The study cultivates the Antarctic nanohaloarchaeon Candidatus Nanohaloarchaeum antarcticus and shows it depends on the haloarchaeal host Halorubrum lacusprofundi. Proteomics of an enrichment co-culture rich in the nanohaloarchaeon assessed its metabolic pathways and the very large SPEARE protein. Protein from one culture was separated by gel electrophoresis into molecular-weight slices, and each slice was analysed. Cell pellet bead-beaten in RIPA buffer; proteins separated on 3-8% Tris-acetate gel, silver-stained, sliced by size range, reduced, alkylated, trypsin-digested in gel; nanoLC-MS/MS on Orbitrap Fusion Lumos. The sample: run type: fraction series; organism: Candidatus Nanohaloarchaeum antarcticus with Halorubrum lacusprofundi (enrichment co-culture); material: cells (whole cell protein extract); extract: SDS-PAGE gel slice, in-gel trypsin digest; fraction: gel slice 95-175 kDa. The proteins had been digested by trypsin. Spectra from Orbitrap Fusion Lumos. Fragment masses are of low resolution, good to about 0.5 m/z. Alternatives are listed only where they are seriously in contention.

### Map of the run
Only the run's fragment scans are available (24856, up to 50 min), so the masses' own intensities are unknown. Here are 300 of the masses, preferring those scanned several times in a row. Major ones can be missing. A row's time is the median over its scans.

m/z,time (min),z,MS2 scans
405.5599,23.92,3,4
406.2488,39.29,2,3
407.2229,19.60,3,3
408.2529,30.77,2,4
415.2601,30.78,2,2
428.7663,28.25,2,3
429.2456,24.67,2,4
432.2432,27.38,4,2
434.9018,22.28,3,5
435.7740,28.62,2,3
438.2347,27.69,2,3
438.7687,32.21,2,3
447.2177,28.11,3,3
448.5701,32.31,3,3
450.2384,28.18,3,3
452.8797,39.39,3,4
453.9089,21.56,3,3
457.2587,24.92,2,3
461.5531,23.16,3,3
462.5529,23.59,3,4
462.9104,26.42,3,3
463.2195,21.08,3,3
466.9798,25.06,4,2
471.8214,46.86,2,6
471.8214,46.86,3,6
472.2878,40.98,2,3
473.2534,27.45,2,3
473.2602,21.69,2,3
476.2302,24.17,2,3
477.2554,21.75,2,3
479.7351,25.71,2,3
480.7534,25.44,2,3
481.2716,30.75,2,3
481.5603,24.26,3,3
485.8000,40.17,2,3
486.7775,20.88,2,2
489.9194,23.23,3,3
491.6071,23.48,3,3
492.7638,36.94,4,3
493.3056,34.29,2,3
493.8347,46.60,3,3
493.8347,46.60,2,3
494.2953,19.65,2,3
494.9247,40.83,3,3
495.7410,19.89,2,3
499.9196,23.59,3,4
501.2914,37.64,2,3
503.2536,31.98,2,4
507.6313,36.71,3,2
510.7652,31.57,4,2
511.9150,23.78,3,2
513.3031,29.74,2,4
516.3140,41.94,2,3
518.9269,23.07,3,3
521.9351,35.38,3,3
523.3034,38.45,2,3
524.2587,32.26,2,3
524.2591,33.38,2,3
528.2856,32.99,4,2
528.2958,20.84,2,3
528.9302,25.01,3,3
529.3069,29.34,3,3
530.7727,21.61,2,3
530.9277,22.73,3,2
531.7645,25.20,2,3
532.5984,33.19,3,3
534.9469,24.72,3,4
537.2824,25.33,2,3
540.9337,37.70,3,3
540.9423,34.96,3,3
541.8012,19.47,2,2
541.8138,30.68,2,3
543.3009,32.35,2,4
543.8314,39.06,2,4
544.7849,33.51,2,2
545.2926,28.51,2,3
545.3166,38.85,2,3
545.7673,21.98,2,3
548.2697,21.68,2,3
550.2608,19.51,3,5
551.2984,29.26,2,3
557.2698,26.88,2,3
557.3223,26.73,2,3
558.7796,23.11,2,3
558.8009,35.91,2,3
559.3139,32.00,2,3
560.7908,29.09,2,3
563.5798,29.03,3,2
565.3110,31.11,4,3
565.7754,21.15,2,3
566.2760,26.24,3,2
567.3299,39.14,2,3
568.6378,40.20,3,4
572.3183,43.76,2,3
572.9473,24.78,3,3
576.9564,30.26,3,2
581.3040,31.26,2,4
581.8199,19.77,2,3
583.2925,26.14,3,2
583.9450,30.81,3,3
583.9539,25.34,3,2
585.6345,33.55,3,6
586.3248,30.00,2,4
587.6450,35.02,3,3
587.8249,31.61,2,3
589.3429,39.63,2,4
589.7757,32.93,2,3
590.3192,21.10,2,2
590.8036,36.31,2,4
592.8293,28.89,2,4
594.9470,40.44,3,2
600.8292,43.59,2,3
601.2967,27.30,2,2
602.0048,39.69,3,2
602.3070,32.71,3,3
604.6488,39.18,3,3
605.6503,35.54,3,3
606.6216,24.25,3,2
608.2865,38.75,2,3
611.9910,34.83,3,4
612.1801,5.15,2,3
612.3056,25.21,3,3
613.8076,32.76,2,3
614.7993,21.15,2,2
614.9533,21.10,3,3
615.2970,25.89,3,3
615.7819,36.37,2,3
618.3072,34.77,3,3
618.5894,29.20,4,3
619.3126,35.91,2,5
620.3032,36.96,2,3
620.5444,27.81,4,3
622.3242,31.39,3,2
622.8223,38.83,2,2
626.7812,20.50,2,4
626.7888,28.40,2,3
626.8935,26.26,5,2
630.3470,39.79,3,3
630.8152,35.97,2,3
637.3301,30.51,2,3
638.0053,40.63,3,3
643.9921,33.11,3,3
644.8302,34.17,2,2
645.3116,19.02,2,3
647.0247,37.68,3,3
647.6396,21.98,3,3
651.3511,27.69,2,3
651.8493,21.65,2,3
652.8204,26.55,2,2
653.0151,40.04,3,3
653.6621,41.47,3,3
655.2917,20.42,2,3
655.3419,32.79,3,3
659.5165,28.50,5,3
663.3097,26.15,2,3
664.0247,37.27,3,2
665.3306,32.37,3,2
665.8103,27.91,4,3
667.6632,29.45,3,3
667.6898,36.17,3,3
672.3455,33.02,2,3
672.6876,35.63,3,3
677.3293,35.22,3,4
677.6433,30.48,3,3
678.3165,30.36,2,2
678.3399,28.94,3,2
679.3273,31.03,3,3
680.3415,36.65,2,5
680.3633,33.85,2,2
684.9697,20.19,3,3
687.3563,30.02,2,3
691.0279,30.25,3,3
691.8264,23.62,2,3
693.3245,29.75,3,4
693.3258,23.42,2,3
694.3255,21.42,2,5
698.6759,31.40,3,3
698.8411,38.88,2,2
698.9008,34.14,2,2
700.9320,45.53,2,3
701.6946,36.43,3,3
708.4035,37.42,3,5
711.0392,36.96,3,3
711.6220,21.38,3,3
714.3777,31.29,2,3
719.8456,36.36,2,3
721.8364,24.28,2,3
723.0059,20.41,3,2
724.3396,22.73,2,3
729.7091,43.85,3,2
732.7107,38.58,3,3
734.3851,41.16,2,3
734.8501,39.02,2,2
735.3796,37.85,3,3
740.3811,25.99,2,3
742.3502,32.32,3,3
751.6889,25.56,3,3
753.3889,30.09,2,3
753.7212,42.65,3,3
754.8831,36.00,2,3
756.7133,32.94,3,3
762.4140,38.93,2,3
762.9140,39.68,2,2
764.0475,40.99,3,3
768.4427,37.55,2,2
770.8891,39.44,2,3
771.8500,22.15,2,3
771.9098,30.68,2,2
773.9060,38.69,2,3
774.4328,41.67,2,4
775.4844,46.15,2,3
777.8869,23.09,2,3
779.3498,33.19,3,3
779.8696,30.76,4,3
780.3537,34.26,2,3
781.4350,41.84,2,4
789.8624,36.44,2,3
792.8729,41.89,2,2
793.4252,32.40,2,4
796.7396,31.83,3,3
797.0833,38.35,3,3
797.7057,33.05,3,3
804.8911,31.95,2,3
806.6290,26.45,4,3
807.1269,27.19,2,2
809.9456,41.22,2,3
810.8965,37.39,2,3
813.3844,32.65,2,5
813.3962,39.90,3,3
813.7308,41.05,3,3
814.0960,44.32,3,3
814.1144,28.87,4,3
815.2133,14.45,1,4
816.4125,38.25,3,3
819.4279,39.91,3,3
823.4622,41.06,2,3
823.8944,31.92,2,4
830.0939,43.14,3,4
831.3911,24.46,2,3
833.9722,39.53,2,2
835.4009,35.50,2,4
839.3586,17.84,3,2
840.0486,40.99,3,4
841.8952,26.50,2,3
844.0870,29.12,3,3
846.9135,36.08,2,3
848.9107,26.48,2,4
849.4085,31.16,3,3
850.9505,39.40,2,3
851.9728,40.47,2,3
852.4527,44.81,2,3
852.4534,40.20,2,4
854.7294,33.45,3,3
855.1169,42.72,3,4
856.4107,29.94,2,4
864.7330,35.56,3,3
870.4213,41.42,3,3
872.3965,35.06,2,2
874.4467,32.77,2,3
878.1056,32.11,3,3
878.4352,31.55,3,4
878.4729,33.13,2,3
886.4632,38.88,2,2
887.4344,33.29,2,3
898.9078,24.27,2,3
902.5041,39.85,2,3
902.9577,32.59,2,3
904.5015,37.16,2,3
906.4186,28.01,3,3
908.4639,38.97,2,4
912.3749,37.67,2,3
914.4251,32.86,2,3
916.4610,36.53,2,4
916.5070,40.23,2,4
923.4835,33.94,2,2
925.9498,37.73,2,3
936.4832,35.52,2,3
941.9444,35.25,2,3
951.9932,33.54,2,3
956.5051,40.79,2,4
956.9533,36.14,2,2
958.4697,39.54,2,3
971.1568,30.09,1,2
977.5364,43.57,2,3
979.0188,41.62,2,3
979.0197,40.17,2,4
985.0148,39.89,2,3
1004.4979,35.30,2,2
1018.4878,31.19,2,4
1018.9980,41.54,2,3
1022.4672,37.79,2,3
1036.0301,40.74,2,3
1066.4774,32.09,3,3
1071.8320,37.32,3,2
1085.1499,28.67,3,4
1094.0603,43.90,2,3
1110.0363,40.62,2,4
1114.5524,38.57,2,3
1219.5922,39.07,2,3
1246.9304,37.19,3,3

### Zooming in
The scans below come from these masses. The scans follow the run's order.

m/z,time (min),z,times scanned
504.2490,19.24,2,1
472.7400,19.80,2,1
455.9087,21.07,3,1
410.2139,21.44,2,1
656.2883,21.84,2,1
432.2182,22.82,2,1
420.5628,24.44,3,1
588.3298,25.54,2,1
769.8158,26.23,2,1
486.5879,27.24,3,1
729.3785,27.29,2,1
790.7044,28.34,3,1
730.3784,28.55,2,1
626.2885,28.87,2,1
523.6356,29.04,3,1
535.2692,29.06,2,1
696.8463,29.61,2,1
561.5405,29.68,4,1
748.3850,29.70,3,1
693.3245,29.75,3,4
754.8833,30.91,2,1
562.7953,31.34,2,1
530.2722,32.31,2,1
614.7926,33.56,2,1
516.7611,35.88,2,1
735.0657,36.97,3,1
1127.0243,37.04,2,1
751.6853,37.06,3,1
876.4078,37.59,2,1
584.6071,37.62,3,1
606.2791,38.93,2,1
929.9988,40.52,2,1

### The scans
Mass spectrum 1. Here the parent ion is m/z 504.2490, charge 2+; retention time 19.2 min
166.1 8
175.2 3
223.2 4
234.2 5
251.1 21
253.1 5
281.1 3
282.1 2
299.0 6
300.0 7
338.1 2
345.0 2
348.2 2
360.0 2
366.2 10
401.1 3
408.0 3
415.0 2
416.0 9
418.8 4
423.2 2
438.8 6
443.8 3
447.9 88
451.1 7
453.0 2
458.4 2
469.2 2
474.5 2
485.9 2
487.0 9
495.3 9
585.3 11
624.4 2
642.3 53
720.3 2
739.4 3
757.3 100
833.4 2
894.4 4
Candidates:
1. IHDGPSPER, probability 99%
Assignments:
166.1 8 unassigned
175.2 3 y1
223.2 4 a2
234.2 5 b2-NH3
251.1 21 b2
253.1 5 unassigned
281.1 3 unassigned
282.1 2 unassigned
299.0 6 unassigned
300.0 7 unassigned
338.1 2 a3
345.0 2 unassigned
348.2 2 b3-H2O
360.0 2 unassigned
366.2 10 b3
401.1 3 y3
408.0 3 unassigned
415.0 2 unassigned
416.0 9 unassigned
418.8 4 unassigned
423.2 2 b4
438.8 6 unassigned
443.8 3 unassigned
447.9 88 y8 2+
451.1 7 unassigned
453.0 2 unassigned
458.4 2 unassigned
469.2 2 unassigned
474.5 2 unassigned
485.9 2 unassigned
487.0 9 unassigned
495.3 9 prec-H2O 2+
585.3 11 y5
624.4 2 unassigned
642.3 53 y6
720.3 2 unassigned
739.4 3 y7-H2O
757.3 100 y7
833.4 2 b8
894.4 4 y8

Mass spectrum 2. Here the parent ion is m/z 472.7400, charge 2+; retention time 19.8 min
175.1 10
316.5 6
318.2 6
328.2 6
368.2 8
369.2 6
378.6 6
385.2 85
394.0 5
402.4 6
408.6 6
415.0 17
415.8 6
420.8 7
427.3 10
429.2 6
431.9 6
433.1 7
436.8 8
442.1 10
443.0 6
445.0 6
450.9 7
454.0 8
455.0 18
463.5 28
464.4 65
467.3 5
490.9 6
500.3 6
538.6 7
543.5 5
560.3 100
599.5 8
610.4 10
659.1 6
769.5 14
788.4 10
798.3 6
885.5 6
Candidates:
1. RLDPQC(+57.02)R, probability 99%
Assignments:
175.1 10 y1
316.5 6 unassigned
318.2 6 y2-NH3
328.2 6 unassigned
368.2 8 b3-NH3
369.2 6 unassigned
378.6 6 unassigned
385.2 85 b3
394.0 5 unassigned
402.4 6 unassigned
408.6 6 unassigned
415.0 17 unassigned
415.8 6 unassigned
420.8 7 unassigned
427.3 10 unassigned
429.2 6 unassigned
431.9 6 unassigned
433.1 7 unassigned
436.8 8 unassigned
442.1 10 unassigned
443.0 6 unassigned
445.0 6 unassigned
450.9 7 unassigned
454.0 8 unassigned
455.0 18 unassigned
463.5 28 unassigned
464.4 65 unassigned
467.3 5 unassigned
490.9 6 unassigned
500.3 6 unassigned
538.6 7 unassigned
543.5 5 unassigned
560.3 100 y4
599.5 8 unassigned
610.4 10 b5
659.1 6 unassigned
769.5 14 unassigned
788.4 10 y6
798.3 6 unassigned
885.5 6 unassigned

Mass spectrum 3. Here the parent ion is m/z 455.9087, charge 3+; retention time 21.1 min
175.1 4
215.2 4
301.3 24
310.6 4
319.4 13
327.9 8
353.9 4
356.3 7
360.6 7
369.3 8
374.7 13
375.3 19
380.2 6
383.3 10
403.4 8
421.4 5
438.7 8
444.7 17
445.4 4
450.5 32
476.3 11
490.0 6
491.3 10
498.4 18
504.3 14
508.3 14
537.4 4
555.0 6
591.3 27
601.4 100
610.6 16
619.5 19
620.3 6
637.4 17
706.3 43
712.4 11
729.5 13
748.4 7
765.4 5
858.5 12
Candidates:
1. KEIHEQPESLR, probability 99%
Assignments:
175.1 4 y1
215.2 4 unassigned
301.3 24 y5 2+
310.6 4 unassigned
319.4 13 b5 2+
327.9 8 unassigned
353.9 4 unassigned
356.3 7 y6-H2O 2+
360.6 7 unassigned
369.3 8 unassigned
374.7 13 unassigned
375.3 19 y3
380.2 6 unassigned
383.3 10 b6 2+
403.4 8 unassigned
421.4 5 unassigned
438.7 8 unassigned
444.7 17 unassigned
445.4 4 unassigned
450.5 32 unassigned
476.3 11 unassigned
490.0 6 unassigned
491.3 10 b4-NH3
498.4 18 y8 2+
504.3 14 y4
508.3 14 b4
537.4 4 unassigned
555.0 6 y9 2+
591.3 27 unassigned
601.4 100 y5
610.6 16 y10-H2O 2+
619.5 19 y10 2+
620.3 6 unassigned
637.4 17 b5
706.3 43 unassigned
712.4 11 y6-NH3
729.5 13 y6
748.4 7 b6-NH3
765.4 5 b6
858.5 12 y7

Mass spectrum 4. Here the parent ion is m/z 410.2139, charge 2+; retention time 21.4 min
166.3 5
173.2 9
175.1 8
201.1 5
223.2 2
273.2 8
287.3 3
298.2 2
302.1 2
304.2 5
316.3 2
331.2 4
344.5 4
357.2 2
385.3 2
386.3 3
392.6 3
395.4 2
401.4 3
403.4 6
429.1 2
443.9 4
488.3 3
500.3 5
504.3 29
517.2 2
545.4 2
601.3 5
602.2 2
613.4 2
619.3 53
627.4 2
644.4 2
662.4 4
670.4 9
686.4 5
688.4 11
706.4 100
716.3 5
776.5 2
Candidates:
1. LSDTVER, probability 99%
Assignments:
166.3 5 unassigned
173.2 9 a2
175.1 8 y1
201.1 5 b2
223.2 2 unassigned
273.2 8 unassigned
287.3 3 unassigned
298.2 2 b3-H2O
302.1 2 unassigned
304.2 5 y2
316.3 2 unassigned
331.2 4 unassigned
344.5 4 unassigned
357.2 2 unassigned
385.3 2 unassigned
386.3 3 unassigned
392.6 3 unassigned
395.4 2 unassigned
401.4 3 unassigned
403.4 6 y3
429.1 2 unassigned
443.9 4 unassigned
488.3 3 a5
500.3 5 unassigned
504.3 29 y4
517.2 2 unassigned
545.4 2 unassigned
601.3 5 y5-H2O
602.2 2 unassigned
613.4 2 unassigned
619.3 53 y5
627.4 2 unassigned
644.4 2 unassigned
662.4 4 unassigned
670.4 9 unassigned
686.4 5 unassigned
688.4 11 y6-H2O
706.4 100 y6
716.3 5 unassigned
776.5 2 unassigned

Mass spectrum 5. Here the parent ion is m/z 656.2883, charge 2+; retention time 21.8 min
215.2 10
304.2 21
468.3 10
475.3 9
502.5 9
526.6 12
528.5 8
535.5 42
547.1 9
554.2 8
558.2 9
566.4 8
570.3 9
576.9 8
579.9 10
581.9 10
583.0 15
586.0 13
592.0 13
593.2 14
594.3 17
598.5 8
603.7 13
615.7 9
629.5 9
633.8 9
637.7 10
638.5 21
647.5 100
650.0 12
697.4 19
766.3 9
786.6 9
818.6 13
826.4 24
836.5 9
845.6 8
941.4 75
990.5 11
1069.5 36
Candidates:
1. EIKDEYDDER, probability 99%
Assignments:
215.2 10 a2
304.2 21 y2
468.3 10 b4-H2O
475.3 9 unassigned
502.5 9 unassigned
526.6 12 unassigned
528.5 8 unassigned
535.5 42 y8 2+
547.1 9 unassigned
554.2 8 unassigned
558.2 9 unassigned
566.4 8 unassigned
570.3 9 unassigned
576.9 8 unassigned
579.9 10 unassigned
581.9 10 unassigned
583.0 15 y9-H2O 2+
586.0 13 unassigned
592.0 13 y9 2+
593.2 14 unassigned
594.3 17 unassigned
598.5 8 unassigned
603.7 13 unassigned
615.7 9 unassigned
629.5 9 unassigned
633.8 9 unassigned
637.7 10 unassigned
638.5 21 unassigned
647.5 100 prec-H2O 2+
650.0 12 unassigned
697.4 19 y5
766.3 9 unassigned
786.6 9 unassigned
818.6 13 unassigned
826.4 24 y6
836.5 9 unassigned
845.6 8 unassigned
941.4 75 y7
990.5 11 b8-H2O
1069.5 36 y8

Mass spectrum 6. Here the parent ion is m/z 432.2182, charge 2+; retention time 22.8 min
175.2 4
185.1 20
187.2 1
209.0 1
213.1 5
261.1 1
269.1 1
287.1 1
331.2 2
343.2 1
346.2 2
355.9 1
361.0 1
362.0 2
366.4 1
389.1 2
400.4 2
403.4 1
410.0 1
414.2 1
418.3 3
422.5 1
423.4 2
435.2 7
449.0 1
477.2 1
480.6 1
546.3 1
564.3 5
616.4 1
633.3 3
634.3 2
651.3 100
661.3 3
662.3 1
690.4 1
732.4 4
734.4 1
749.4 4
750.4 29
Candidates:
1. IVSEMER, probability 95%
Assignments:
175.2 4 y1
185.1 20 a2
187.2 1 unassigned
209.0 1 unassigned
213.1 5 b2
261.1 1 unassigned
269.1 1 unassigned
287.1 1 unassigned
331.2 2 unassigned
343.2 1 unassigned
346.2 2 unassigned
355.9 1 unassigned
361.0 1 unassigned
362.0 2 unassigned
366.4 1 unassigned
389.1 2 unassigned
400.4 2 unassigned
403.4 1 unassigned
410.0 1 unassigned
414.2 1 unassigned
418.3 3 y3-NH3
422.5 1 unassigned
423.4 2 prec-H2O 2+
435.2 7 y3
449.0 1 unassigned
477.2 1 unassigned
480.6 1 unassigned
546.3 1 unassigned
564.3 5 y4
616.4 1 unassigned
633.3 3 y5-H2O
634.3 2 unassigned
651.3 100 y5
661.3 3 a6
662.3 1 unassigned
690.4 1 unassigned
732.4 4 y6-H2O
734.4 1 unassigned
749.4 4 unassigned
750.4 29 y6

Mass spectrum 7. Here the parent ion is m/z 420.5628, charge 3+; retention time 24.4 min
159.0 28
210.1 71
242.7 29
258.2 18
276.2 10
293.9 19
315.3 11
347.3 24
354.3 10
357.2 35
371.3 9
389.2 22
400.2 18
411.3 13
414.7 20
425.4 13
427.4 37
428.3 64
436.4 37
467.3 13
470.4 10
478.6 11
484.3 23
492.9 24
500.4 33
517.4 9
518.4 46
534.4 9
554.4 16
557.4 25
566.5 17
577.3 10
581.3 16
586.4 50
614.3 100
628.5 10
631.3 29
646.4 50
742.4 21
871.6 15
Candidates:
1. RAEAWKELEK, probability 99%
Assignments:
159.0 28 imm W
210.1 71 unassigned
242.7 29 unassigned
258.2 18 y2-H2O
276.2 10 y2
293.9 19 unassigned
315.3 11 unassigned
347.3 24 unassigned
354.3 10 unassigned
357.2 35 b3
371.3 9 y3-H2O
389.2 22 y3
400.2 18 a4
411.3 13 b4-NH3
414.7 20 prec-H2O 3+
425.4 13 unassigned
427.4 37 b7-H2O 2+
428.3 64 b4
436.4 37 b7 2+
467.3 13 unassigned
470.4 10 unassigned
478.6 11 unassigned
484.3 23 unassigned
492.9 24 b8 2+
500.4 33 y4-H2O
517.4 9 unassigned
518.4 46 y4
534.4 9 unassigned
554.4 16 unassigned
557.4 25 b9 2+
566.5 17 unassigned
577.3 10 unassigned
581.3 16 unassigned
586.4 50 unassigned
614.3 100 b5
628.5 10 unassigned
631.3 29 unassigned
646.4 50 y5
742.4 21 b6
871.6 15 b7

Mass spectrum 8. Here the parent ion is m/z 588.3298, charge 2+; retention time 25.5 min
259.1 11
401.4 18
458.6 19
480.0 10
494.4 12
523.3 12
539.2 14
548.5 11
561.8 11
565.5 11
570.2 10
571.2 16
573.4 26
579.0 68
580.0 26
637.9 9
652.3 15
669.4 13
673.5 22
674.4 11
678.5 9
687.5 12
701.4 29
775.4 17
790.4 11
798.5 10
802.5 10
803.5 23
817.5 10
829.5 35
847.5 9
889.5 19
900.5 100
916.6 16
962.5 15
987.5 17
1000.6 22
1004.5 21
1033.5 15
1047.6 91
Candidates:
1. KFAQQGDLIR, probability 99%
Assignments:
259.1 11 b2-NH3
401.4 18 y3
458.6 19 unassigned
480.0 10 unassigned
494.4 12 unassigned
523.3 12 unassigned
539.2 14 unassigned
548.5 11 unassigned
561.8 11 unassigned
565.5 11 unassigned
570.2 10 unassigned
571.2 16 unassigned
573.4 26 y5
579.0 68 prec-H2O 2+
580.0 26 unassigned
637.9 9 unassigned
652.3 15 unassigned
669.4 13 unassigned
673.5 22 unassigned
674.4 11 unassigned
678.5 9 unassigned
687.5 12 unassigned
701.4 29 y6
775.4 17 b7
790.4 11 unassigned
798.5 10 unassigned
802.5 10 unassigned
803.5 23 unassigned
817.5 10 unassigned
829.5 35 y7
847.5 9 unassigned
889.5 19 unassigned
900.5 100 y8
916.6 16 unassigned
962.5 15 unassigned
987.5 17 unassigned
1000.6 22 unassigned
1004.5 21 unassigned
1033.5 15 unassigned
1047.6 91 y9

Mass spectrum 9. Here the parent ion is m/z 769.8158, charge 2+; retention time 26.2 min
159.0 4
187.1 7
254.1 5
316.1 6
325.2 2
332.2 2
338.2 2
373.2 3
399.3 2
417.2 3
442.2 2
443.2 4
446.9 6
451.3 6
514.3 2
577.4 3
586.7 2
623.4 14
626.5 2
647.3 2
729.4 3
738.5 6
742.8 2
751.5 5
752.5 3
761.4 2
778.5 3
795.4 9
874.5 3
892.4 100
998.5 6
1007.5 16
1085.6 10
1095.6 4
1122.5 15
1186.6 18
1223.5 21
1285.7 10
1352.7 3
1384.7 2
Candidates:
1. DAETDDPGDGDLYR, probability 99%
Assignments:
159.0 4 a2
187.1 7 b2
254.1 5 unassigned
316.1 6 b3
325.2 2 unassigned
332.2 2 unassigned
338.2 2 y2
373.2 3 unassigned
399.3 2 b4-H2O
417.2 3 b4
442.2 2 unassigned
443.2 4 unassigned
446.9 6 y8 2+
451.3 6 y3
514.3 2 b5-H2O
577.4 3 unassigned
586.7 2 unassigned
623.4 14 y5
626.5 2 unassigned
647.3 2 b6
729.4 3 unassigned
738.5 6 y6
742.8 2 unassigned
751.5 5 unassigned
752.5 3 unassigned
761.4 2 unassigned
778.5 3 y7-NH3
795.4 9 y7
874.5 3 y8-H2O
892.4 100 y8
998.5 6 unassigned
1007.5 16 y9
1085.6 10 unassigned
1095.6 4 unassigned
1122.5 15 y10
1186.6 18 unassigned
1223.5 21 y11
1285.7 10 unassigned
1352.7 3 y12
1384.7 2 unassigned

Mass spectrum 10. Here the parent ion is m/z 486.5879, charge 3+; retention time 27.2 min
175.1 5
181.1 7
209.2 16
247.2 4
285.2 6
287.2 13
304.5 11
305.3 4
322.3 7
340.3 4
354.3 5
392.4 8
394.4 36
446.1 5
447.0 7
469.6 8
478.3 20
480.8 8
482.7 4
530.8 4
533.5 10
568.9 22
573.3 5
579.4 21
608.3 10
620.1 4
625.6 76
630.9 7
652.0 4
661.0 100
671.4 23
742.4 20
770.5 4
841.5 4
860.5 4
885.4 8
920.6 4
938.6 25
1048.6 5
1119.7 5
Candidates:
1. HALAYDVDELRR, probability 99%
Assignments:
175.1 5 y1
181.1 7 a2
209.2 16 b2
247.2 4 unassigned
285.2 6 unassigned
287.2 13 y4 2+
304.5 11 unassigned
305.3 4 unassigned
322.3 7 b3
340.3 4 unassigned
354.3 5 unassigned
392.4 8 unassigned
394.4 36 y6 2+
446.1 5 unassigned
447.0 7 unassigned
469.6 8 unassigned
478.3 20 unassigned
480.8 8 prec-H2O 3+
482.7 4 unassigned
530.8 4 unassigned
533.5 10 y8 2+
568.9 22 y9 2+
573.3 5 y4
579.4 21 unassigned
608.3 10 unassigned
620.1 4 unassigned
625.6 76 y10 2+
630.9 7 unassigned
652.0 4 y11-H2O 2+
661.0 100 y11 2+
671.4 23 b6
742.4 20 a7
770.5 4 unassigned
841.5 4 unassigned
860.5 4 unassigned
885.4 8 b8
920.6 4 unassigned
938.6 25 unassigned
1048.6 5 y8-NH3
1119.7 5 y9-NH3

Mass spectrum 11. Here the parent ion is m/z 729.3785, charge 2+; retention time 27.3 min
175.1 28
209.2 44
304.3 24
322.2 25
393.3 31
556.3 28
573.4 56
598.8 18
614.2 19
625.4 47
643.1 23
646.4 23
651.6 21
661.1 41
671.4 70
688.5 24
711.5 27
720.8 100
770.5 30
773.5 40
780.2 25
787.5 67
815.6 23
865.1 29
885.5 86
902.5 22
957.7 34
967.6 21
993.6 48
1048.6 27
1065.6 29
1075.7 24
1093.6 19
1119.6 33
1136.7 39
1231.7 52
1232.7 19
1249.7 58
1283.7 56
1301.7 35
The same neutral mass as scan 10, at another charge and at about the same time. The peaks in common include scan 10's b2, b3, b6, b8, y1, y4, y10 2+ and y11 2+.
Candidates:
1. HALAYDVDELRR, probability 99%
Assignments:
175.1 28 y1
209.2 44 b2
304.3 24 b3-H2O
322.2 25 b3
393.3 31 b4
556.3 28 b5
573.4 56 y4
598.8 18 unassigned
614.2 19 unassigned
625.4 47 y10 2+
643.1 23 unassigned
646.4 23 unassigned
651.6 21 unassigned
661.1 41 y11 2+
671.4 70 b6
688.5 24 y5
711.5 27 unassigned
720.8 100 prec-H2O 2+
770.5 30 b7
773.5 40 unassigned
780.2 25 unassigned
787.5 67 y6
815.6 23 unassigned
865.1 29 unassigned
885.5 86 b8
902.5 22 y7
957.7 34 unassigned
967.6 21 unassigned
993.6 48 unassigned
1048.6 27 y8-NH3
1065.6 29 y8
1075.7 24 unassigned
1093.6 19 unassigned
1119.6 33 y9-NH3
1136.7 39 y9
1231.7 52 unassigned
1232.7 19 unassigned
1249.7 58 y10
1283.7 56 b11
1301.7 35 unassigned

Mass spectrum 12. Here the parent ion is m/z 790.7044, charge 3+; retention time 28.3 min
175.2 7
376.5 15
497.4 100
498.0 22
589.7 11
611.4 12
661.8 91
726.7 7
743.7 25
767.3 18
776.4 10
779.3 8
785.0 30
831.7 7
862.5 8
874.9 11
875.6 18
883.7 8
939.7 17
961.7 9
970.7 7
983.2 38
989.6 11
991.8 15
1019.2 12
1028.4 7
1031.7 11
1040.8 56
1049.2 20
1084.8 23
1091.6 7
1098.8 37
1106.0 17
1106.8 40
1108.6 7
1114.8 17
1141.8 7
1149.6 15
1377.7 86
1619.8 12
Candidates:
1. AAMDSESARTEIDLEQYRER, probability 99%
Assignments:
175.2 7 y1
376.5 15 y5 2+
497.4 100 y7 2+
498.0 22 unassigned
589.7 11 y14 3+
611.4 12 y9 2+
661.8 91 y16 3+
726.7 7 y11 2+
743.7 25 y18 3+
767.3 18 y19 3+
776.4 10 unassigned
779.3 8 unassigned
785.0 30 prec-H2O 3+
831.7 7 unassigned
862.5 8 y6-H2O
874.9 11 b16 2+ or y14-H2O 2+
875.6 18 unassigned
883.7 8 y14 2+
939.7 17 unassigned
961.7 9 unassigned
970.7 7 unassigned
983.2 38 unassigned
989.6 11 unassigned
991.8 15 y16 2+
1019.2 12 unassigned
1028.4 7 unassigned
1031.7 11 unassigned
1040.8 56 unassigned
1049.2 20 y17 2+
1084.8 23 unassigned
1091.6 7 y8-NH3
1098.8 37 b19 2+
1106.0 17 y18-H2O 2+ or y18-NH3 2+
1106.8 40 unassigned
1108.6 7 y8
1114.8 17 y18 2+
1141.8 7 unassigned
1149.6 15 b11
1377.7 86 b13
1619.8 12 b15

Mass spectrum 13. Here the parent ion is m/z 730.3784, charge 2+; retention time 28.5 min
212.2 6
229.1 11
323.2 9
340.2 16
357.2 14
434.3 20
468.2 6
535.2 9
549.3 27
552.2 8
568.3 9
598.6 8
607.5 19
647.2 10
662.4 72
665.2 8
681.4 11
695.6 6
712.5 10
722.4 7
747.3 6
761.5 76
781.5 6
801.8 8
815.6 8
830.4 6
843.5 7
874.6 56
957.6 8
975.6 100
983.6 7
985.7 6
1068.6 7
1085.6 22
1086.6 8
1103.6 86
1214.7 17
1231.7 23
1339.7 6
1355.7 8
Candidates:
1. NNQQTLVLDTTGR, probability 99%
Assignments:
212.2 6 b2-NH3
229.1 11 b2
323.2 9 unassigned
340.2 16 b3-NH3
357.2 14 b3
434.3 20 y4
468.2 6 b4-NH3
535.2 9 unassigned
549.3 27 y5
552.2 8 unassigned
568.3 9 b5-H2O
598.6 8 unassigned
607.5 19 y11-H2O 2+
647.2 10 unassigned
662.4 72 y6
665.2 8 unassigned
681.4 11 b6-H2O
695.6 6 unassigned
712.5 10 unassigned
722.4 7 unassigned
747.3 6 unassigned
761.5 76 y7
781.5 6 b7-NH3
801.8 8 unassigned
815.6 8 unassigned
830.4 6 unassigned
843.5 7 unassigned
874.6 56 y8
957.6 8 y9-H2O
975.6 100 y9
983.6 7 unassigned
985.7 6 unassigned
1068.6 7 unassigned
1085.6 22 y10-H2O
1086.6 8 unassigned
1103.6 86 y10
1214.7 17 y11-NH3
1231.7 23 y11
1339.7 6 unassigned
1355.7 8 unassigned

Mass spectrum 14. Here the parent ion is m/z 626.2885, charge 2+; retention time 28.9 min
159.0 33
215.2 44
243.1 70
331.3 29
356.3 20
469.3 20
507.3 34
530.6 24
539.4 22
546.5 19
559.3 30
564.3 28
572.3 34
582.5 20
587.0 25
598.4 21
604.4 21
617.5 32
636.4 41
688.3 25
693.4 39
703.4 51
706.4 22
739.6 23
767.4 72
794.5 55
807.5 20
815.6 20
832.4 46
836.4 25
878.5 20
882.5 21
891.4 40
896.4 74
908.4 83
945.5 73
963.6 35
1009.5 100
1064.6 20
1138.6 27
Candidates:
1. IELEMEANM(+15.99)R, probability 98%
Assignments:
159.0 33 unassigned
215.2 44 a2
243.1 70 b2
331.3 29 unassigned
356.3 20 b3
469.3 20 unassigned
507.3 34 y4
530.6 24 unassigned
539.4 22 unassigned
546.5 19 unassigned
559.3 30 unassigned
564.3 28 unassigned
572.3 34 unassigned
582.5 20 unassigned
587.0 25 unassigned
598.4 21 b5-H2O
604.4 21 unassigned
617.5 32 prec-H2O 2+
636.4 41 y5
688.3 25 unassigned
693.4 39 unassigned
703.4 51 unassigned
706.4 22 unassigned
739.6 23 unassigned
767.4 72 y6
794.5 55 unassigned
807.5 20 unassigned
815.6 20 unassigned
832.4 46 unassigned
836.4 25 unassigned
878.5 20 unassigned
882.5 21 unassigned
891.4 40 unassigned
896.4 74 y7
908.4 83 unassigned
945.5 73 unassigned
963.6 35 unassigned
1009.5 100 y8
1064.6 20 unassigned
1138.6 27 y9

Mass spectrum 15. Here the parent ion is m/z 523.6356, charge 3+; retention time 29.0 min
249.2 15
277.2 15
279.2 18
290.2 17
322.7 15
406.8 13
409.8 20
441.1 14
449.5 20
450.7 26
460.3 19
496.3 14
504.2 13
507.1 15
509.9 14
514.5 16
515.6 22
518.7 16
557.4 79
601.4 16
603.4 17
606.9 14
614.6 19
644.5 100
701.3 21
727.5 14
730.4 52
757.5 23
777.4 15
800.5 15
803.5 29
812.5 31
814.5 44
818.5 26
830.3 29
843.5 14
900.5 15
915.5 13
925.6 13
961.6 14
Candidates:
1. HKLTQFGISPTAIR, probability 90%
Assignments:
249.2 15 b2-NH3
277.2 15 unassigned
279.2 18 y5 2+
290.2 17 unassigned
322.7 15 y6 2+
406.8 13 b7 2+
409.8 20 unassigned
441.1 14 unassigned
449.5 20 unassigned
450.7 26 unassigned
460.3 19 y4
496.3 14 unassigned
504.2 13 unassigned
507.1 15 b9 2+
509.9 14 unassigned
514.5 16 unassigned
515.6 22 unassigned
518.7 16 unassigned
557.4 79 y5
601.4 16 unassigned
603.4 17 unassigned
606.9 14 unassigned
614.6 19 unassigned
644.5 100 y6
701.3 21 unassigned
727.5 14 unassigned
730.4 52 unassigned
757.5 23 y7
777.4 15 unassigned
800.5 15 unassigned
803.5 29 unassigned
812.5 31 b7
814.5 44 y8
818.5 26 unassigned
830.3 29 unassigned
843.5 14 unassigned
900.5 15 unassigned
915.5 13 unassigned
925.6 13 b8
961.6 14 y9

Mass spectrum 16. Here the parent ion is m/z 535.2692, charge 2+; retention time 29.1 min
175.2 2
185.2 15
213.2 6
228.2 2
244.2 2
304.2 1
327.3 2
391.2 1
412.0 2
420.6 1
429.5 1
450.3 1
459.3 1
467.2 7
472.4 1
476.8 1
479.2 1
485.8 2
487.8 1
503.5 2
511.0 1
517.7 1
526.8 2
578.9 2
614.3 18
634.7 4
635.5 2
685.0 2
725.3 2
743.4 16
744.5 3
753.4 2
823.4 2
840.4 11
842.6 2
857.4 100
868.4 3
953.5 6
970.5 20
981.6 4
Candidates:
1. VLNEFYER, probability 99%
Assignments:
175.2 2 unassigned
185.2 15 a2
213.2 6 b2
228.2 2 unassigned
244.2 2 unassigned
304.2 1 y2
327.3 2 b3
391.2 1 unassigned
412.0 2 unassigned
420.6 1 unassigned
429.5 1 unassigned
450.3 1 unassigned
459.3 1 unassigned
467.2 7 y3
472.4 1 unassigned
476.8 1 unassigned
479.2 1 unassigned
485.8 2 y7 2+
487.8 1 unassigned
503.5 2 unassigned
511.0 1 unassigned
517.7 1 unassigned
526.8 2 unassigned
578.9 2 unassigned
614.3 18 y4
634.7 4 unassigned
635.5 2 unassigned
685.0 2 unassigned
725.3 2 unassigned
743.4 16 y5
744.5 3 y5 13C
753.4 2 unassigned
823.4 2 unassigned
840.4 11 y6-NH3
842.6 2 unassigned
857.4 100 y6
868.4 3 unassigned
953.5 6 y7-NH3
970.5 20 y7
981.6 4 unassigned

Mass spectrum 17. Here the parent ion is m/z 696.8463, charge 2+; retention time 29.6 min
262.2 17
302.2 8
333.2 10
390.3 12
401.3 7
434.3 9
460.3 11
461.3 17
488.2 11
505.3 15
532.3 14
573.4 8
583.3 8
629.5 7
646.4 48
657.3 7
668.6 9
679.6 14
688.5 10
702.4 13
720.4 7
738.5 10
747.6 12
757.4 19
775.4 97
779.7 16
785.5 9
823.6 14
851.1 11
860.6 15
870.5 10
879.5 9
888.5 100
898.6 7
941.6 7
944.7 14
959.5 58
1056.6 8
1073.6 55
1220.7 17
Candidates:
1. ATFNALENAAQSR, probability 99%
Assignments:
262.2 17 y2
302.2 8 b3-H2O
333.2 10 unassigned
390.3 12 y3
401.3 7 unassigned
434.3 9 b4
460.3 11 unassigned
461.3 17 y4
488.2 11 b5-NH3
505.3 15 b5
532.3 14 y5
573.4 8 unassigned
583.3 8 unassigned
629.5 7 y6-NH3
646.4 48 y6
657.3 7 unassigned
668.6 9 unassigned
679.6 14 unassigned
688.5 10 unassigned
702.4 13 unassigned
720.4 7 unassigned
738.5 10 unassigned
747.6 12 unassigned
757.4 19 y7-H2O
775.4 97 y7
779.7 16 unassigned
785.5 9 unassigned
823.6 14 unassigned
851.1 11 unassigned
860.6 15 unassigned
870.5 10 y8-H2O
879.5 9 unassigned
888.5 100 y8
898.6 7 unassigned
941.6 7 y9-H2O
944.7 14 unassigned
959.5 58 y9
1056.6 8 y10-NH3
1073.6 55 y10
1220.7 17 y11

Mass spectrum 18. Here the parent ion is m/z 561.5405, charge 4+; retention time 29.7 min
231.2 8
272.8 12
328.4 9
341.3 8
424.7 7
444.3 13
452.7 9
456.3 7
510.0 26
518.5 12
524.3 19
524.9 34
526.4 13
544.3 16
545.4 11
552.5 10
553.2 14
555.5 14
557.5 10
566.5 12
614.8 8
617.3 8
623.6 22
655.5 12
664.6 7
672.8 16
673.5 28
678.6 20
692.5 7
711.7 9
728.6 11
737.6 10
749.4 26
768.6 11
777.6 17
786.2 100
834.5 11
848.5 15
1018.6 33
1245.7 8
Candidates:
1. TEVNTQPEVNIGLVGHVDHGK, probability 99%
Assignments:
231.2 8 b2
272.8 12 unassigned
328.4 9 unassigned
341.3 8 y3
424.7 7 y8 2+
444.3 13 b4
452.7 9 unassigned
456.3 7 y4
510.0 26 y10 2+
518.5 12 unassigned
524.3 19 y15 3+
524.9 34 unassigned
526.4 13 unassigned
544.3 16 unassigned
545.4 11 unassigned
552.5 10 unassigned
553.2 14 unassigned
555.5 14 y5
557.5 10 unassigned
566.5 12 y11 2+
614.8 8 unassigned
617.3 8 unassigned
623.6 22 y12 2+
655.5 12 unassigned
664.6 7 y13-NH3 2+
672.8 16 y13 2+
673.5 28 unassigned
678.6 20 unassigned
692.5 7 y6
711.7 9 unassigned
728.6 11 y14-H2O 2+
737.6 10 y14 2+
749.4 26 y7
768.6 11 unassigned
777.6 17 unassigned
786.2 100 y15 2+
834.5 11 unassigned
848.5 15 y8
1018.6 33 y10
1245.7 8 y12

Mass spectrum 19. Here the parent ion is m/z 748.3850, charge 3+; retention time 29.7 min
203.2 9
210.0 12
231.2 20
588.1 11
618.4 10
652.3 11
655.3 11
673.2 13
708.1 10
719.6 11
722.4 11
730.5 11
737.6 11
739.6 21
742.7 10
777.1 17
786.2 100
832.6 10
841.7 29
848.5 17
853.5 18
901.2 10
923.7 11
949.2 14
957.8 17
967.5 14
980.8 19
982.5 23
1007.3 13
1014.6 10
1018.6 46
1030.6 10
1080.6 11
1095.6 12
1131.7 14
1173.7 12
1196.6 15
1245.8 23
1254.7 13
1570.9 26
Same neutral mass as scan 18, in a different charge state and at about the same time. Recurring here: that scan's b2, y8, y10, y12, y13 2+, y14 2+ and y15 2+.
Candidates:
1. TEVNTQPEVNIGLVGHVDHGK, probability 90%
Assignments:
203.2 9 a2
210.0 12 unassigned
231.2 20 b2
588.1 11 unassigned
618.4 10 unassigned
652.3 11 unassigned
655.3 11 b6-H2O
673.2 13 y13 2+
708.1 10 unassigned
719.6 11 unassigned
722.4 11 unassigned
730.5 11 unassigned
737.6 11 y14 2+
739.6 21 unassigned
742.7 10 prec-H2O 3+
777.1 17 unassigned
786.2 100 y15 2+
832.6 10 unassigned
841.7 29 unassigned
848.5 17 y8
853.5 18 unassigned
901.2 10 unassigned
923.7 11 unassigned
949.2 14 unassigned
957.8 17 y18 2+
967.5 14 unassigned
980.8 19 unassigned
982.5 23 unassigned
1007.3 13 y19 2+
1014.6 10 unassigned
1018.6 46 y10
1030.6 10 unassigned
1080.6 11 unassigned
1095.6 12 unassigned
1131.7 14 y11
1173.7 12 unassigned
1196.6 15 unassigned
1245.8 23 y12
1254.7 13 unassigned
1570.9 26 y15

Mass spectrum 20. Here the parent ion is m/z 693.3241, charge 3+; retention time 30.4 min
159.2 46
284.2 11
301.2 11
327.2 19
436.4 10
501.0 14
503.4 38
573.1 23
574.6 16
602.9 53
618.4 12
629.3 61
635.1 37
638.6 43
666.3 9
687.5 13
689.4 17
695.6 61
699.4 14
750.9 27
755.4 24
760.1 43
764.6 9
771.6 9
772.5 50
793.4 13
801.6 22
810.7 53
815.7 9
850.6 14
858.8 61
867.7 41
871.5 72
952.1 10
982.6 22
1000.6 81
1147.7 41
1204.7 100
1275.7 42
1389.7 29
Candidates: no peptide assigned

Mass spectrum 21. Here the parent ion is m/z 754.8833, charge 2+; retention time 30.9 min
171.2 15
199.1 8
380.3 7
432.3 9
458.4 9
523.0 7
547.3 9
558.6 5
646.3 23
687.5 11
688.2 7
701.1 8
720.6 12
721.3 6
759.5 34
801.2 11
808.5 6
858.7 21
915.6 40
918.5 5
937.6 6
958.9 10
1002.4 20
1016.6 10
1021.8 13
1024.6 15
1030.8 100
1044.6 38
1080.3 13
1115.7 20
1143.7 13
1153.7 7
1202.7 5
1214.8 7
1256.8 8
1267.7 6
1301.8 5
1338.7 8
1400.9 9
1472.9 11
Candidates:
1. AVANESESNFISIK, probability 90%
Assignments:
171.2 15 b2
199.1 8 unassigned
380.3 7 unassigned
432.3 9 unassigned
458.4 9 unassigned
523.0 7 unassigned
547.3 9 unassigned
558.6 5 unassigned
646.3 23 unassigned
687.5 11 unassigned
688.2 7 unassigned
701.1 8 b7
720.6 12 unassigned
721.3 6 y6
759.5 34 unassigned
801.2 11 unassigned
808.5 6 y7
858.7 21 unassigned
915.6 40 unassigned
918.5 5 unassigned
937.6 6 y8
958.9 10 unassigned
1002.4 20 unassigned
1016.6 10 unassigned
1021.8 13 unassigned
1024.6 15 y9
1030.8 100 unassigned
1044.6 38 unassigned
1080.3 13 unassigned
1115.7 20 unassigned
1143.7 13 unassigned
1153.7 7 y10
1202.7 5 unassigned
1214.8 7 unassigned
1256.8 8 unassigned
1267.7 6 y11
1301.8 5 unassigned
1338.7 8 y12
1400.9 9 unassigned
1472.9 11 unassigned

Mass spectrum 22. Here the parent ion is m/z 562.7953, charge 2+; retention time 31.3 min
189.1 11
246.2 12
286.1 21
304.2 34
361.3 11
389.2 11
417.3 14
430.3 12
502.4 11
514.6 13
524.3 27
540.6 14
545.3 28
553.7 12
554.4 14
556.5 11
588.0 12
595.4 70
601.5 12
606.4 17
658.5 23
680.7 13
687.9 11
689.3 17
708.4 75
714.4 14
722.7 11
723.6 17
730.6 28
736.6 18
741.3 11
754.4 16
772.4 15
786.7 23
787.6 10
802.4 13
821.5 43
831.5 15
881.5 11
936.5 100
Candidates:
1. STDLLAYDVK, probability 99%
Assignments:
189.1 11 b2
246.2 12 y2
286.1 21 b3-H2O
304.2 34 b3
361.3 11 y3
389.2 11 a4
417.3 14 b4
430.3 12 unassigned
502.4 11 a5
514.6 13 unassigned
524.3 27 y4
540.6 14 unassigned
545.3 28 unassigned
553.7 12 unassigned
554.4 14 unassigned
556.5 11 unassigned
588.0 12 unassigned
595.4 70 y5
601.5 12 b6
606.4 17 unassigned
658.5 23 unassigned
680.7 13 unassigned
687.9 11 unassigned
689.3 17 unassigned
708.4 75 y6
714.4 14 unassigned
722.7 11 unassigned
723.6 17 unassigned
730.6 28 unassigned
736.6 18 unassigned
741.3 11 unassigned
754.4 16 unassigned
772.4 15 unassigned
786.7 23 unassigned
787.6 10 unassigned
802.4 13 unassigned
821.5 43 y7
831.5 15 unassigned
881.5 11 unassigned
936.5 100 y8

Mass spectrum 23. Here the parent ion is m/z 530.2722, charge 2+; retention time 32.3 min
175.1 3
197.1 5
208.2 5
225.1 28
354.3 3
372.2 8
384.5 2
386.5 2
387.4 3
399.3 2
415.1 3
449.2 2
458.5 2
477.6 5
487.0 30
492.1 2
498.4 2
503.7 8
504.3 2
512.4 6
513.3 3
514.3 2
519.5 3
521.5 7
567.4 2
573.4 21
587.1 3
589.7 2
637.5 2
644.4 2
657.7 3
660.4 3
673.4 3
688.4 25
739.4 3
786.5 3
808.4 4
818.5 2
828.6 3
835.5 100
Candidates:
1. SHFDWLVR, probability 99%
Assignments:
175.1 3 y1
197.1 5 a2
208.2 5 unassigned
225.1 28 b2
354.3 3 b3-H2O
372.2 8 b3
384.5 2 unassigned
386.5 2 unassigned
387.4 3 y3
399.3 2 unassigned
415.1 3 unassigned
449.2 2 unassigned
458.5 2 unassigned
477.6 5 unassigned
487.0 30 y7 2+
492.1 2 unassigned
498.4 2 unassigned
503.7 8 unassigned
504.3 2 unassigned
512.4 6 unassigned
513.3 3 unassigned
514.3 2 unassigned
519.5 3 unassigned
521.5 7 unassigned
567.4 2 unassigned
573.4 21 y4
587.1 3 unassigned
589.7 2 unassigned
637.5 2 unassigned
644.4 2 unassigned
657.7 3 unassigned
660.4 3 unassigned
673.4 3 b5
688.4 25 y5
739.4 3 unassigned
786.5 3 b6
808.4 4 unassigned
818.5 2 y6-NH3
828.6 3 unassigned
835.5 100 y6

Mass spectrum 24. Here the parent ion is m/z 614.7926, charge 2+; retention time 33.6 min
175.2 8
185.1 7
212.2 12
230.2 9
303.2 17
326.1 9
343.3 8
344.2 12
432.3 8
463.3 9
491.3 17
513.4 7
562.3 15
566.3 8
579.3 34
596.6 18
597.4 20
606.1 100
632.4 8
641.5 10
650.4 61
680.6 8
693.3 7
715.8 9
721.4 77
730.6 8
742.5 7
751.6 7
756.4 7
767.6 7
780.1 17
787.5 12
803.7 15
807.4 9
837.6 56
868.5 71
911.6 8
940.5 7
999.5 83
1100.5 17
Candidates:
1. QTMFAAFEQR, probability 99%
Assignments:
175.2 8 y1
185.1 7 unassigned
212.2 12 b2-H2O
230.2 9 b2
303.2 17 y2
326.1 9 unassigned
343.3 8 b3-H2O
344.2 12 b3-NH3
432.3 8 y3
463.3 9 unassigned
491.3 17 b4-NH3
513.4 7 unassigned
562.3 15 b5-NH3 or y4-NH3
566.3 8 unassigned
579.3 34 y4 or b5
596.6 18 unassigned
597.4 20 unassigned
606.1 100 prec-H2O 2+
632.4 8 b6-H2O or y5-H2O
641.5 10 unassigned
650.4 61 y5
680.6 8 unassigned
693.3 7 unassigned
715.8 9 unassigned
721.4 77 y6
730.6 8 unassigned
742.5 7 unassigned
751.6 7 unassigned
756.4 7 unassigned
767.6 7 unassigned
780.1 17 unassigned
787.5 12 unassigned
803.7 15 unassigned
807.4 9 unassigned
837.6 56 unassigned
868.5 71 y7
911.6 8 unassigned
940.5 7 unassigned
999.5 83 y8
1100.5 17 y9

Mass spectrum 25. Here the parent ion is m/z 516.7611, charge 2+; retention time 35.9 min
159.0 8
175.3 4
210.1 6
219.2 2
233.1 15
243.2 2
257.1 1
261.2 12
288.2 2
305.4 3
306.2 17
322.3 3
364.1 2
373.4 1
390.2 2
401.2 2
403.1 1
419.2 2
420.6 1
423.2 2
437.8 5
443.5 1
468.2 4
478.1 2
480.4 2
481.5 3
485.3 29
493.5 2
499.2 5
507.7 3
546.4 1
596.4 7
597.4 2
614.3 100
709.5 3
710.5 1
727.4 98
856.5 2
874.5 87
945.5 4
Candidates:
1. SAFLEYFR, probability 99%
Assignments:
159.0 8 b2
175.3 4 y1
210.1 6 unassigned
219.2 2 unassigned
233.1 15 unassigned
243.2 2 unassigned
257.1 1 unassigned
261.2 12 unassigned
288.2 2 b3-H2O
305.4 3 unassigned
306.2 17 b3
322.3 3 y2
364.1 2 unassigned
373.4 1 unassigned
390.2 2 unassigned
401.2 2 b4-H2O
403.1 1 unassigned
419.2 2 unassigned
420.6 1 unassigned
423.2 2 unassigned
437.8 5 y6 2+
443.5 1 unassigned
468.2 4 y3-NH3
478.1 2 unassigned
480.4 2 unassigned
481.5 3 unassigned
485.3 29 y3
493.5 2 unassigned
499.2 5 unassigned
507.7 3 unassigned
546.4 1 unassigned
596.4 7 y4-H2O
597.4 2 y4-H2O 13C
614.3 100 y4
709.5 3 y5-H2O
710.5 1 unassigned
727.4 98 y5
856.5 2 unassigned
874.5 87 y6
945.5 4 y7

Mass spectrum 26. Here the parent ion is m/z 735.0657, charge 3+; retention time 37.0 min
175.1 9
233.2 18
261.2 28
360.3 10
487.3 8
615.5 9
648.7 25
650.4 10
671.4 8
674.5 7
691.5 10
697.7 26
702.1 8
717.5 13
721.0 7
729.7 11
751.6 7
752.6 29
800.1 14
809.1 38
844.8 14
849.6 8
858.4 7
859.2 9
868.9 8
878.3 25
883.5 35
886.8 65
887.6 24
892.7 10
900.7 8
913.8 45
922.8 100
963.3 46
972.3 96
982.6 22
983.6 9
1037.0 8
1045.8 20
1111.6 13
Candidates:
1. LFVAGVLTEVERVNDETRR, probability 98%
Assignments:
175.1 9 y1
233.2 18 a2
261.2 28 b2
360.3 10 b3
487.3 8 unassigned
615.5 9 y16 3+
648.7 25 unassigned
650.4 10 unassigned
671.4 8 unassigned
674.5 7 unassigned
691.5 10 unassigned
697.7 26 y18 3+
702.1 8 y11 2+
717.5 13 unassigned
721.0 7 unassigned
729.7 11 unassigned
751.6 7 unassigned
752.6 29 y12 2+
800.1 14 y13-H2O 2+
809.1 38 y13 2+
844.8 14 unassigned
849.6 8 y14-H2O 2+
858.4 7 y14 2+
859.2 9 unassigned
868.9 8 unassigned
878.3 25 unassigned
883.5 35 unassigned
886.8 65 b16 2+
887.6 24 unassigned
892.7 10 unassigned
900.7 8 unassigned
913.8 45 y16-H2O 2+
922.8 100 y16 2+
963.3 46 y17-H2O 2+
972.3 96 y17 2+
982.6 22 unassigned
983.6 9 unassigned
1037.0 8 unassigned
1045.8 20 y18 2+ or y8
1111.6 13 unassigned

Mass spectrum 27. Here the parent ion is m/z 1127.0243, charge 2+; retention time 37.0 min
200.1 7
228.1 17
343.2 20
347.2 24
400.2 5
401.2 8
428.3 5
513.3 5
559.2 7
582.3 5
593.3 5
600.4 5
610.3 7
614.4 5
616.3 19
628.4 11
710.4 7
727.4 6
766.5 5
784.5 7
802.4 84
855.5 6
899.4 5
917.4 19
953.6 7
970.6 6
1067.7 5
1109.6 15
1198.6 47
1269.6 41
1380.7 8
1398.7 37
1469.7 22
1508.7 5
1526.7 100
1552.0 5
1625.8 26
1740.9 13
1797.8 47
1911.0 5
Candidates:
1. NLDIGDVGAEAAPIDWGPDGDR, probability 99%
Assignments:
200.1 7 a2
228.1 17 b2
343.2 20 b3
347.2 24 y3
400.2 5 unassigned
401.2 8 unassigned
428.3 5 a4
513.3 5 b5
559.2 7 y5
582.3 5 unassigned
593.3 5 unassigned
600.4 5 a6
610.3 7 b6-H2O
614.4 5 unassigned
616.3 19 y6
628.4 11 b6
710.4 7 b7-NH3
727.4 6 b7
766.5 5 b8-H2O
784.5 7 b8
802.4 84 y7
855.5 6 b9
899.4 5 unassigned
917.4 19 y8
953.6 7 unassigned
970.6 6 unassigned
1067.7 5 unassigned
1109.6 15 b12-NH3 or y10-H2O
1198.6 47 y11
1269.6 41 y12
1380.7 8 y13-H2O
1398.7 37 y13
1469.7 22 y14
1508.7 5 y15-H2O
1526.7 100 y15
1552.0 5 unassigned
1625.8 26 y16
1740.9 13 y17
1797.8 47 y18
1911.0 5 y19

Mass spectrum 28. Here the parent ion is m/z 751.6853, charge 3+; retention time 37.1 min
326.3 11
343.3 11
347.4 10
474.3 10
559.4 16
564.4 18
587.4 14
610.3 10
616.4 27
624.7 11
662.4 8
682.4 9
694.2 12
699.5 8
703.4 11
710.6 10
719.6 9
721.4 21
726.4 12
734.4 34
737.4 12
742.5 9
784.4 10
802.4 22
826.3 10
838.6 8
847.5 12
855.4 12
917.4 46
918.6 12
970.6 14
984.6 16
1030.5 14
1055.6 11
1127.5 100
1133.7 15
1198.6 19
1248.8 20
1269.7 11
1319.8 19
The same neutral mass as scan 27, at another charge and at about the same time. The peaks in common include scan 27's b9, y3, y5, y6, y7, y8, y11 and y12.
Candidates:
1. NLDIGDVGAEAAPIDWGPDGDR, probability 99%
Assignments:
326.3 11 b3-NH3
343.3 11 b3
347.4 10 y3
474.3 10 unassigned
559.4 16 y5
564.4 18 unassigned
587.4 14 unassigned
610.3 10 b6-H2O
616.4 27 y6
624.7 11 unassigned
662.4 8 unassigned
682.4 9 unassigned
694.2 12 unassigned
699.5 8 a7
703.4 11 unassigned
710.6 10 unassigned
719.6 9 unassigned
721.4 21 unassigned
726.4 12 b15 2+ or y14-H2O 2+
734.4 34 unassigned
737.4 12 unassigned
742.5 9 unassigned
784.4 10 b8
802.4 22 y7
826.3 10 unassigned
838.6 8 b9-NH3
847.5 12 unassigned
855.4 12 b9
917.4 46 y8
918.6 12 y8 13C
970.6 14 unassigned
984.6 16 b10
1030.5 14 y9
1055.6 11 b11
1127.5 100 y10
1133.7 15 unassigned
1198.6 19 y11
1248.8 20 unassigned
1269.7 11 y12
1319.8 19 b14-NH3

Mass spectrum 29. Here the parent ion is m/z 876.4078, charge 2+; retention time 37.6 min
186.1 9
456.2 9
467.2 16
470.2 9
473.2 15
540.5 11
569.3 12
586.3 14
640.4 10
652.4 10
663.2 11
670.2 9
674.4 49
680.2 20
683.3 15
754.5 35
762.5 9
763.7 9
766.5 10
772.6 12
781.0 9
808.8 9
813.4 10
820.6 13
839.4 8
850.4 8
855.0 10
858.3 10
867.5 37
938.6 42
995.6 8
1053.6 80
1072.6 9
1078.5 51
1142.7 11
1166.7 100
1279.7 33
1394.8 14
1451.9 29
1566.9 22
Candidates:
1. NADGDIIDALATDYER, probability 99%
Assignments:
186.1 9 b2
456.2 9 b5-NH3
467.2 16 y3
470.2 9 unassigned
473.2 15 b5
540.5 11 unassigned
569.3 12 b6-NH3
586.3 14 b6
640.4 10 y11 2+
652.4 10 unassigned
663.2 11 unassigned
670.2 9 unassigned
674.4 49 unassigned
680.2 20 unassigned
683.3 15 y5
754.5 35 y6
762.5 9 unassigned
763.7 9 unassigned
766.5 10 unassigned
772.6 12 unassigned
781.0 9 unassigned
808.8 9 unassigned
813.4 10 unassigned
820.6 13 unassigned
839.4 8 unassigned
850.4 8 y7-NH3
855.0 10 unassigned
858.3 10 unassigned
867.5 37 unassigned
938.6 42 y8
995.6 8 unassigned
1053.6 80 y9
1072.6 9 unassigned
1078.5 51 unassigned
1142.7 11 a12
1166.7 100 y10
1279.7 33 y11
1394.8 14 y12
1451.9 29 y13
1566.9 22 y14

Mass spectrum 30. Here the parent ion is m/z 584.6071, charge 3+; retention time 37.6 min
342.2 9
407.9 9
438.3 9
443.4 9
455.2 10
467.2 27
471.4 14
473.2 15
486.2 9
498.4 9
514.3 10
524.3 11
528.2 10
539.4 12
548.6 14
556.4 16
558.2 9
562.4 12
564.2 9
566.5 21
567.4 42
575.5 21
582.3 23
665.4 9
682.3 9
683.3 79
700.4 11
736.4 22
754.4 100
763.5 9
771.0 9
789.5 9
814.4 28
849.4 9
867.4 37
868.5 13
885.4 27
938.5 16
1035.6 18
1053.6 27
Same neutral mass as scan 29, at another charge and at about the same time. The peaks in common include scan 29's b5, y3, y5, y6, y8 and y9.
Candidates:
1. NADGDIIDALATDYER, probability 99%
Assignments:
342.2 9 y5 2+
407.9 9 b8 2+
438.3 9 unassigned
443.4 9 b9 2+
455.2 10 b5-H2O
467.2 27 y3
471.4 14 unassigned
473.2 15 b5
486.2 9 unassigned
498.4 9 unassigned
514.3 10 unassigned
524.3 11 unassigned
528.2 10 unassigned
539.4 12 unassigned
548.6 14 unassigned
556.4 16 unassigned
558.2 9 unassigned
562.4 12 unassigned
564.2 9 unassigned
566.5 21 unassigned
567.4 42 unassigned
575.5 21 unassigned
582.3 23 y4
665.4 9 unassigned
682.3 9 unassigned
683.3 79 y5
700.4 11 unassigned
736.4 22 y6-H2O
754.4 100 y6
763.5 9 unassigned
771.0 9 unassigned
789.5 9 b15 2+
814.4 28 b8
849.4 9 y7-H2O
867.4 37 y7
868.5 13 y7 13C
885.4 27 b9
938.5 16 y8
1035.6 18 unassigned
1053.6 27 y9

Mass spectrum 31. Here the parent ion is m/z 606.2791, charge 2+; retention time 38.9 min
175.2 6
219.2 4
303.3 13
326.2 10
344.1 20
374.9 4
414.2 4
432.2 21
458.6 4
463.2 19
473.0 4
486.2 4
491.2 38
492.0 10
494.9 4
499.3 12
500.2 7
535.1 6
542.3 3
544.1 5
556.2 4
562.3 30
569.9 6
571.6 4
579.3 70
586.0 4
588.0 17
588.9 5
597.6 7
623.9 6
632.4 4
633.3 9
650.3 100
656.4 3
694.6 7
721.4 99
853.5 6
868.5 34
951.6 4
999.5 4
Relative to scan 24, the neutral mass is about 17.03 Da lighter. The peaks in common include that scan's y1, y2, y3, y5, y6, y7 and y8.
Candidates:
1. (-17.03)-QTMFAAFEQR, probability 99%
Assignments:
175.2 6 y1
219.2 4 unassigned
303.3 13 y2
326.2 10 b3-H2O
344.1 20 b3
374.9 4 unassigned
414.2 4 y3-H2O
432.2 21 y3
458.6 4 unassigned
463.2 19 a4
473.0 4 unassigned
486.2 4 unassigned
491.2 38 b4
492.0 10 b4 13C
494.9 4 unassigned
499.3 12 unassigned
500.2 7 unassigned
535.1 6 unassigned
542.3 3 unassigned
544.1 5 b5-H2O
556.2 4 unassigned
562.3 30 b5
569.9 6 unassigned
571.6 4 unassigned
579.3 70 y4
586.0 4 unassigned
588.0 17 unassigned
588.9 5 unassigned
597.6 7 unassigned
623.9 6 unassigned
632.4 4 y5-H2O
633.3 9 b6
650.3 100 y5
656.4 3 unassigned
694.6 7 unassigned
721.4 99 y6
853.5 6 unassigned
868.5 34 y7
951.6 4 unassigned
999.5 4 y8

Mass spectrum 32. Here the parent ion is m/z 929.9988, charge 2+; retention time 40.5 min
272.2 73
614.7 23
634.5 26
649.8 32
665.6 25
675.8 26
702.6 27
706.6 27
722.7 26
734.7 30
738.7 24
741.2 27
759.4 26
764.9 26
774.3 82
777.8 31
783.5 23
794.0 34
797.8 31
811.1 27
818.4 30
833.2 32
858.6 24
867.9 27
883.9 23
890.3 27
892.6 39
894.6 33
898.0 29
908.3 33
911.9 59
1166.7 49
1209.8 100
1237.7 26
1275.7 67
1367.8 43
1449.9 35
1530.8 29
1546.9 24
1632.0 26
Candidates:
1. IQAPPDAPLLDLVEDPR, probability 90%
Assignments:
272.2 73 y2
614.7 23 unassigned
634.5 26 unassigned
649.8 32 unassigned
665.6 25 unassigned
675.8 26 unassigned
702.6 27 unassigned
706.6 27 unassigned
722.7 26 unassigned
734.7 30 unassigned
738.7 24 unassigned
741.2 27 unassigned
759.4 26 unassigned
764.9 26 y14-H2O 2+
774.3 82 y14 2+
777.8 31 unassigned
783.5 23 unassigned
794.0 34 unassigned
797.8 31 unassigned
811.1 27 unassigned
818.4 30 unassigned
833.2 32 unassigned
858.6 24 unassigned
867.9 27 unassigned
883.9 23 unassigned
890.3 27 unassigned
892.6 39 unassigned
894.6 33 unassigned
898.0 29 unassigned
908.3 33 unassigned
911.9 59 unassigned
1166.7 49 y10
1209.8 100 unassigned
1237.7 26 y11
1275.7 67 unassigned
1367.8 43 unassigned
1449.9 35 y13
1530.8 29 unassigned
1546.9 24 y14
1632.0 26 unassigned

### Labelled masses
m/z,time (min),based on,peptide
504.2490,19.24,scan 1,IHDGPSPER
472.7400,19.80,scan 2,RLDPQC(+57.02)R
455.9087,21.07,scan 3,KEIHEQPESLR
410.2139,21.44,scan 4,LSDTVER
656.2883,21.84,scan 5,EIKDEYDDER
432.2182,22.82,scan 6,IVSEMER
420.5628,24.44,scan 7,RAEAWKELEK
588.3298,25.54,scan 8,KFAQQGDLIR
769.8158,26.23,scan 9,DAETDDPGDGDLYR
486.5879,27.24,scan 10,HALAYDVDELRR
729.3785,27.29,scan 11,HALAYDVDELRR
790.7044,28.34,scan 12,AAMDSESARTEIDLEQYRER
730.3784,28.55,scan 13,NNQQTLVLDTTGR
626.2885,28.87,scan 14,IELEMEANM(+15.99)R
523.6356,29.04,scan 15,HKLTQFGISPTAIR
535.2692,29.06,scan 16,VLNEFYER
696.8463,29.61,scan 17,ATFNALENAAQSR
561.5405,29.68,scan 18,TEVNTQPEVNIGLVGHVDHGK
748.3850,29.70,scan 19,TEVNTQPEVNIGLVGHVDHGK
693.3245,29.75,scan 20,unknown
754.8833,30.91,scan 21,AVANESESNFISIK
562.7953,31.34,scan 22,STDLLAYDVK
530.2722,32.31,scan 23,SHFDWLVR
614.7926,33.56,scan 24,QTMFAAFEQR
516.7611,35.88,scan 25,SAFLEYFR
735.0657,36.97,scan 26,LFVAGVLTEVERVNDETRR
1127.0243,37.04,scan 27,NLDIGDVGAEAAPIDWGPDGDR
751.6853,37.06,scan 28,NLDIGDVGAEAAPIDWGPDGDR
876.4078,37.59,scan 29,NADGDIIDALATDYER
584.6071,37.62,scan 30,NADGDIIDALATDYER
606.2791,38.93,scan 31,(-17.03)-QTMFAAFEQR
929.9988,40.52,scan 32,IQAPPDAPLLDLVEDPR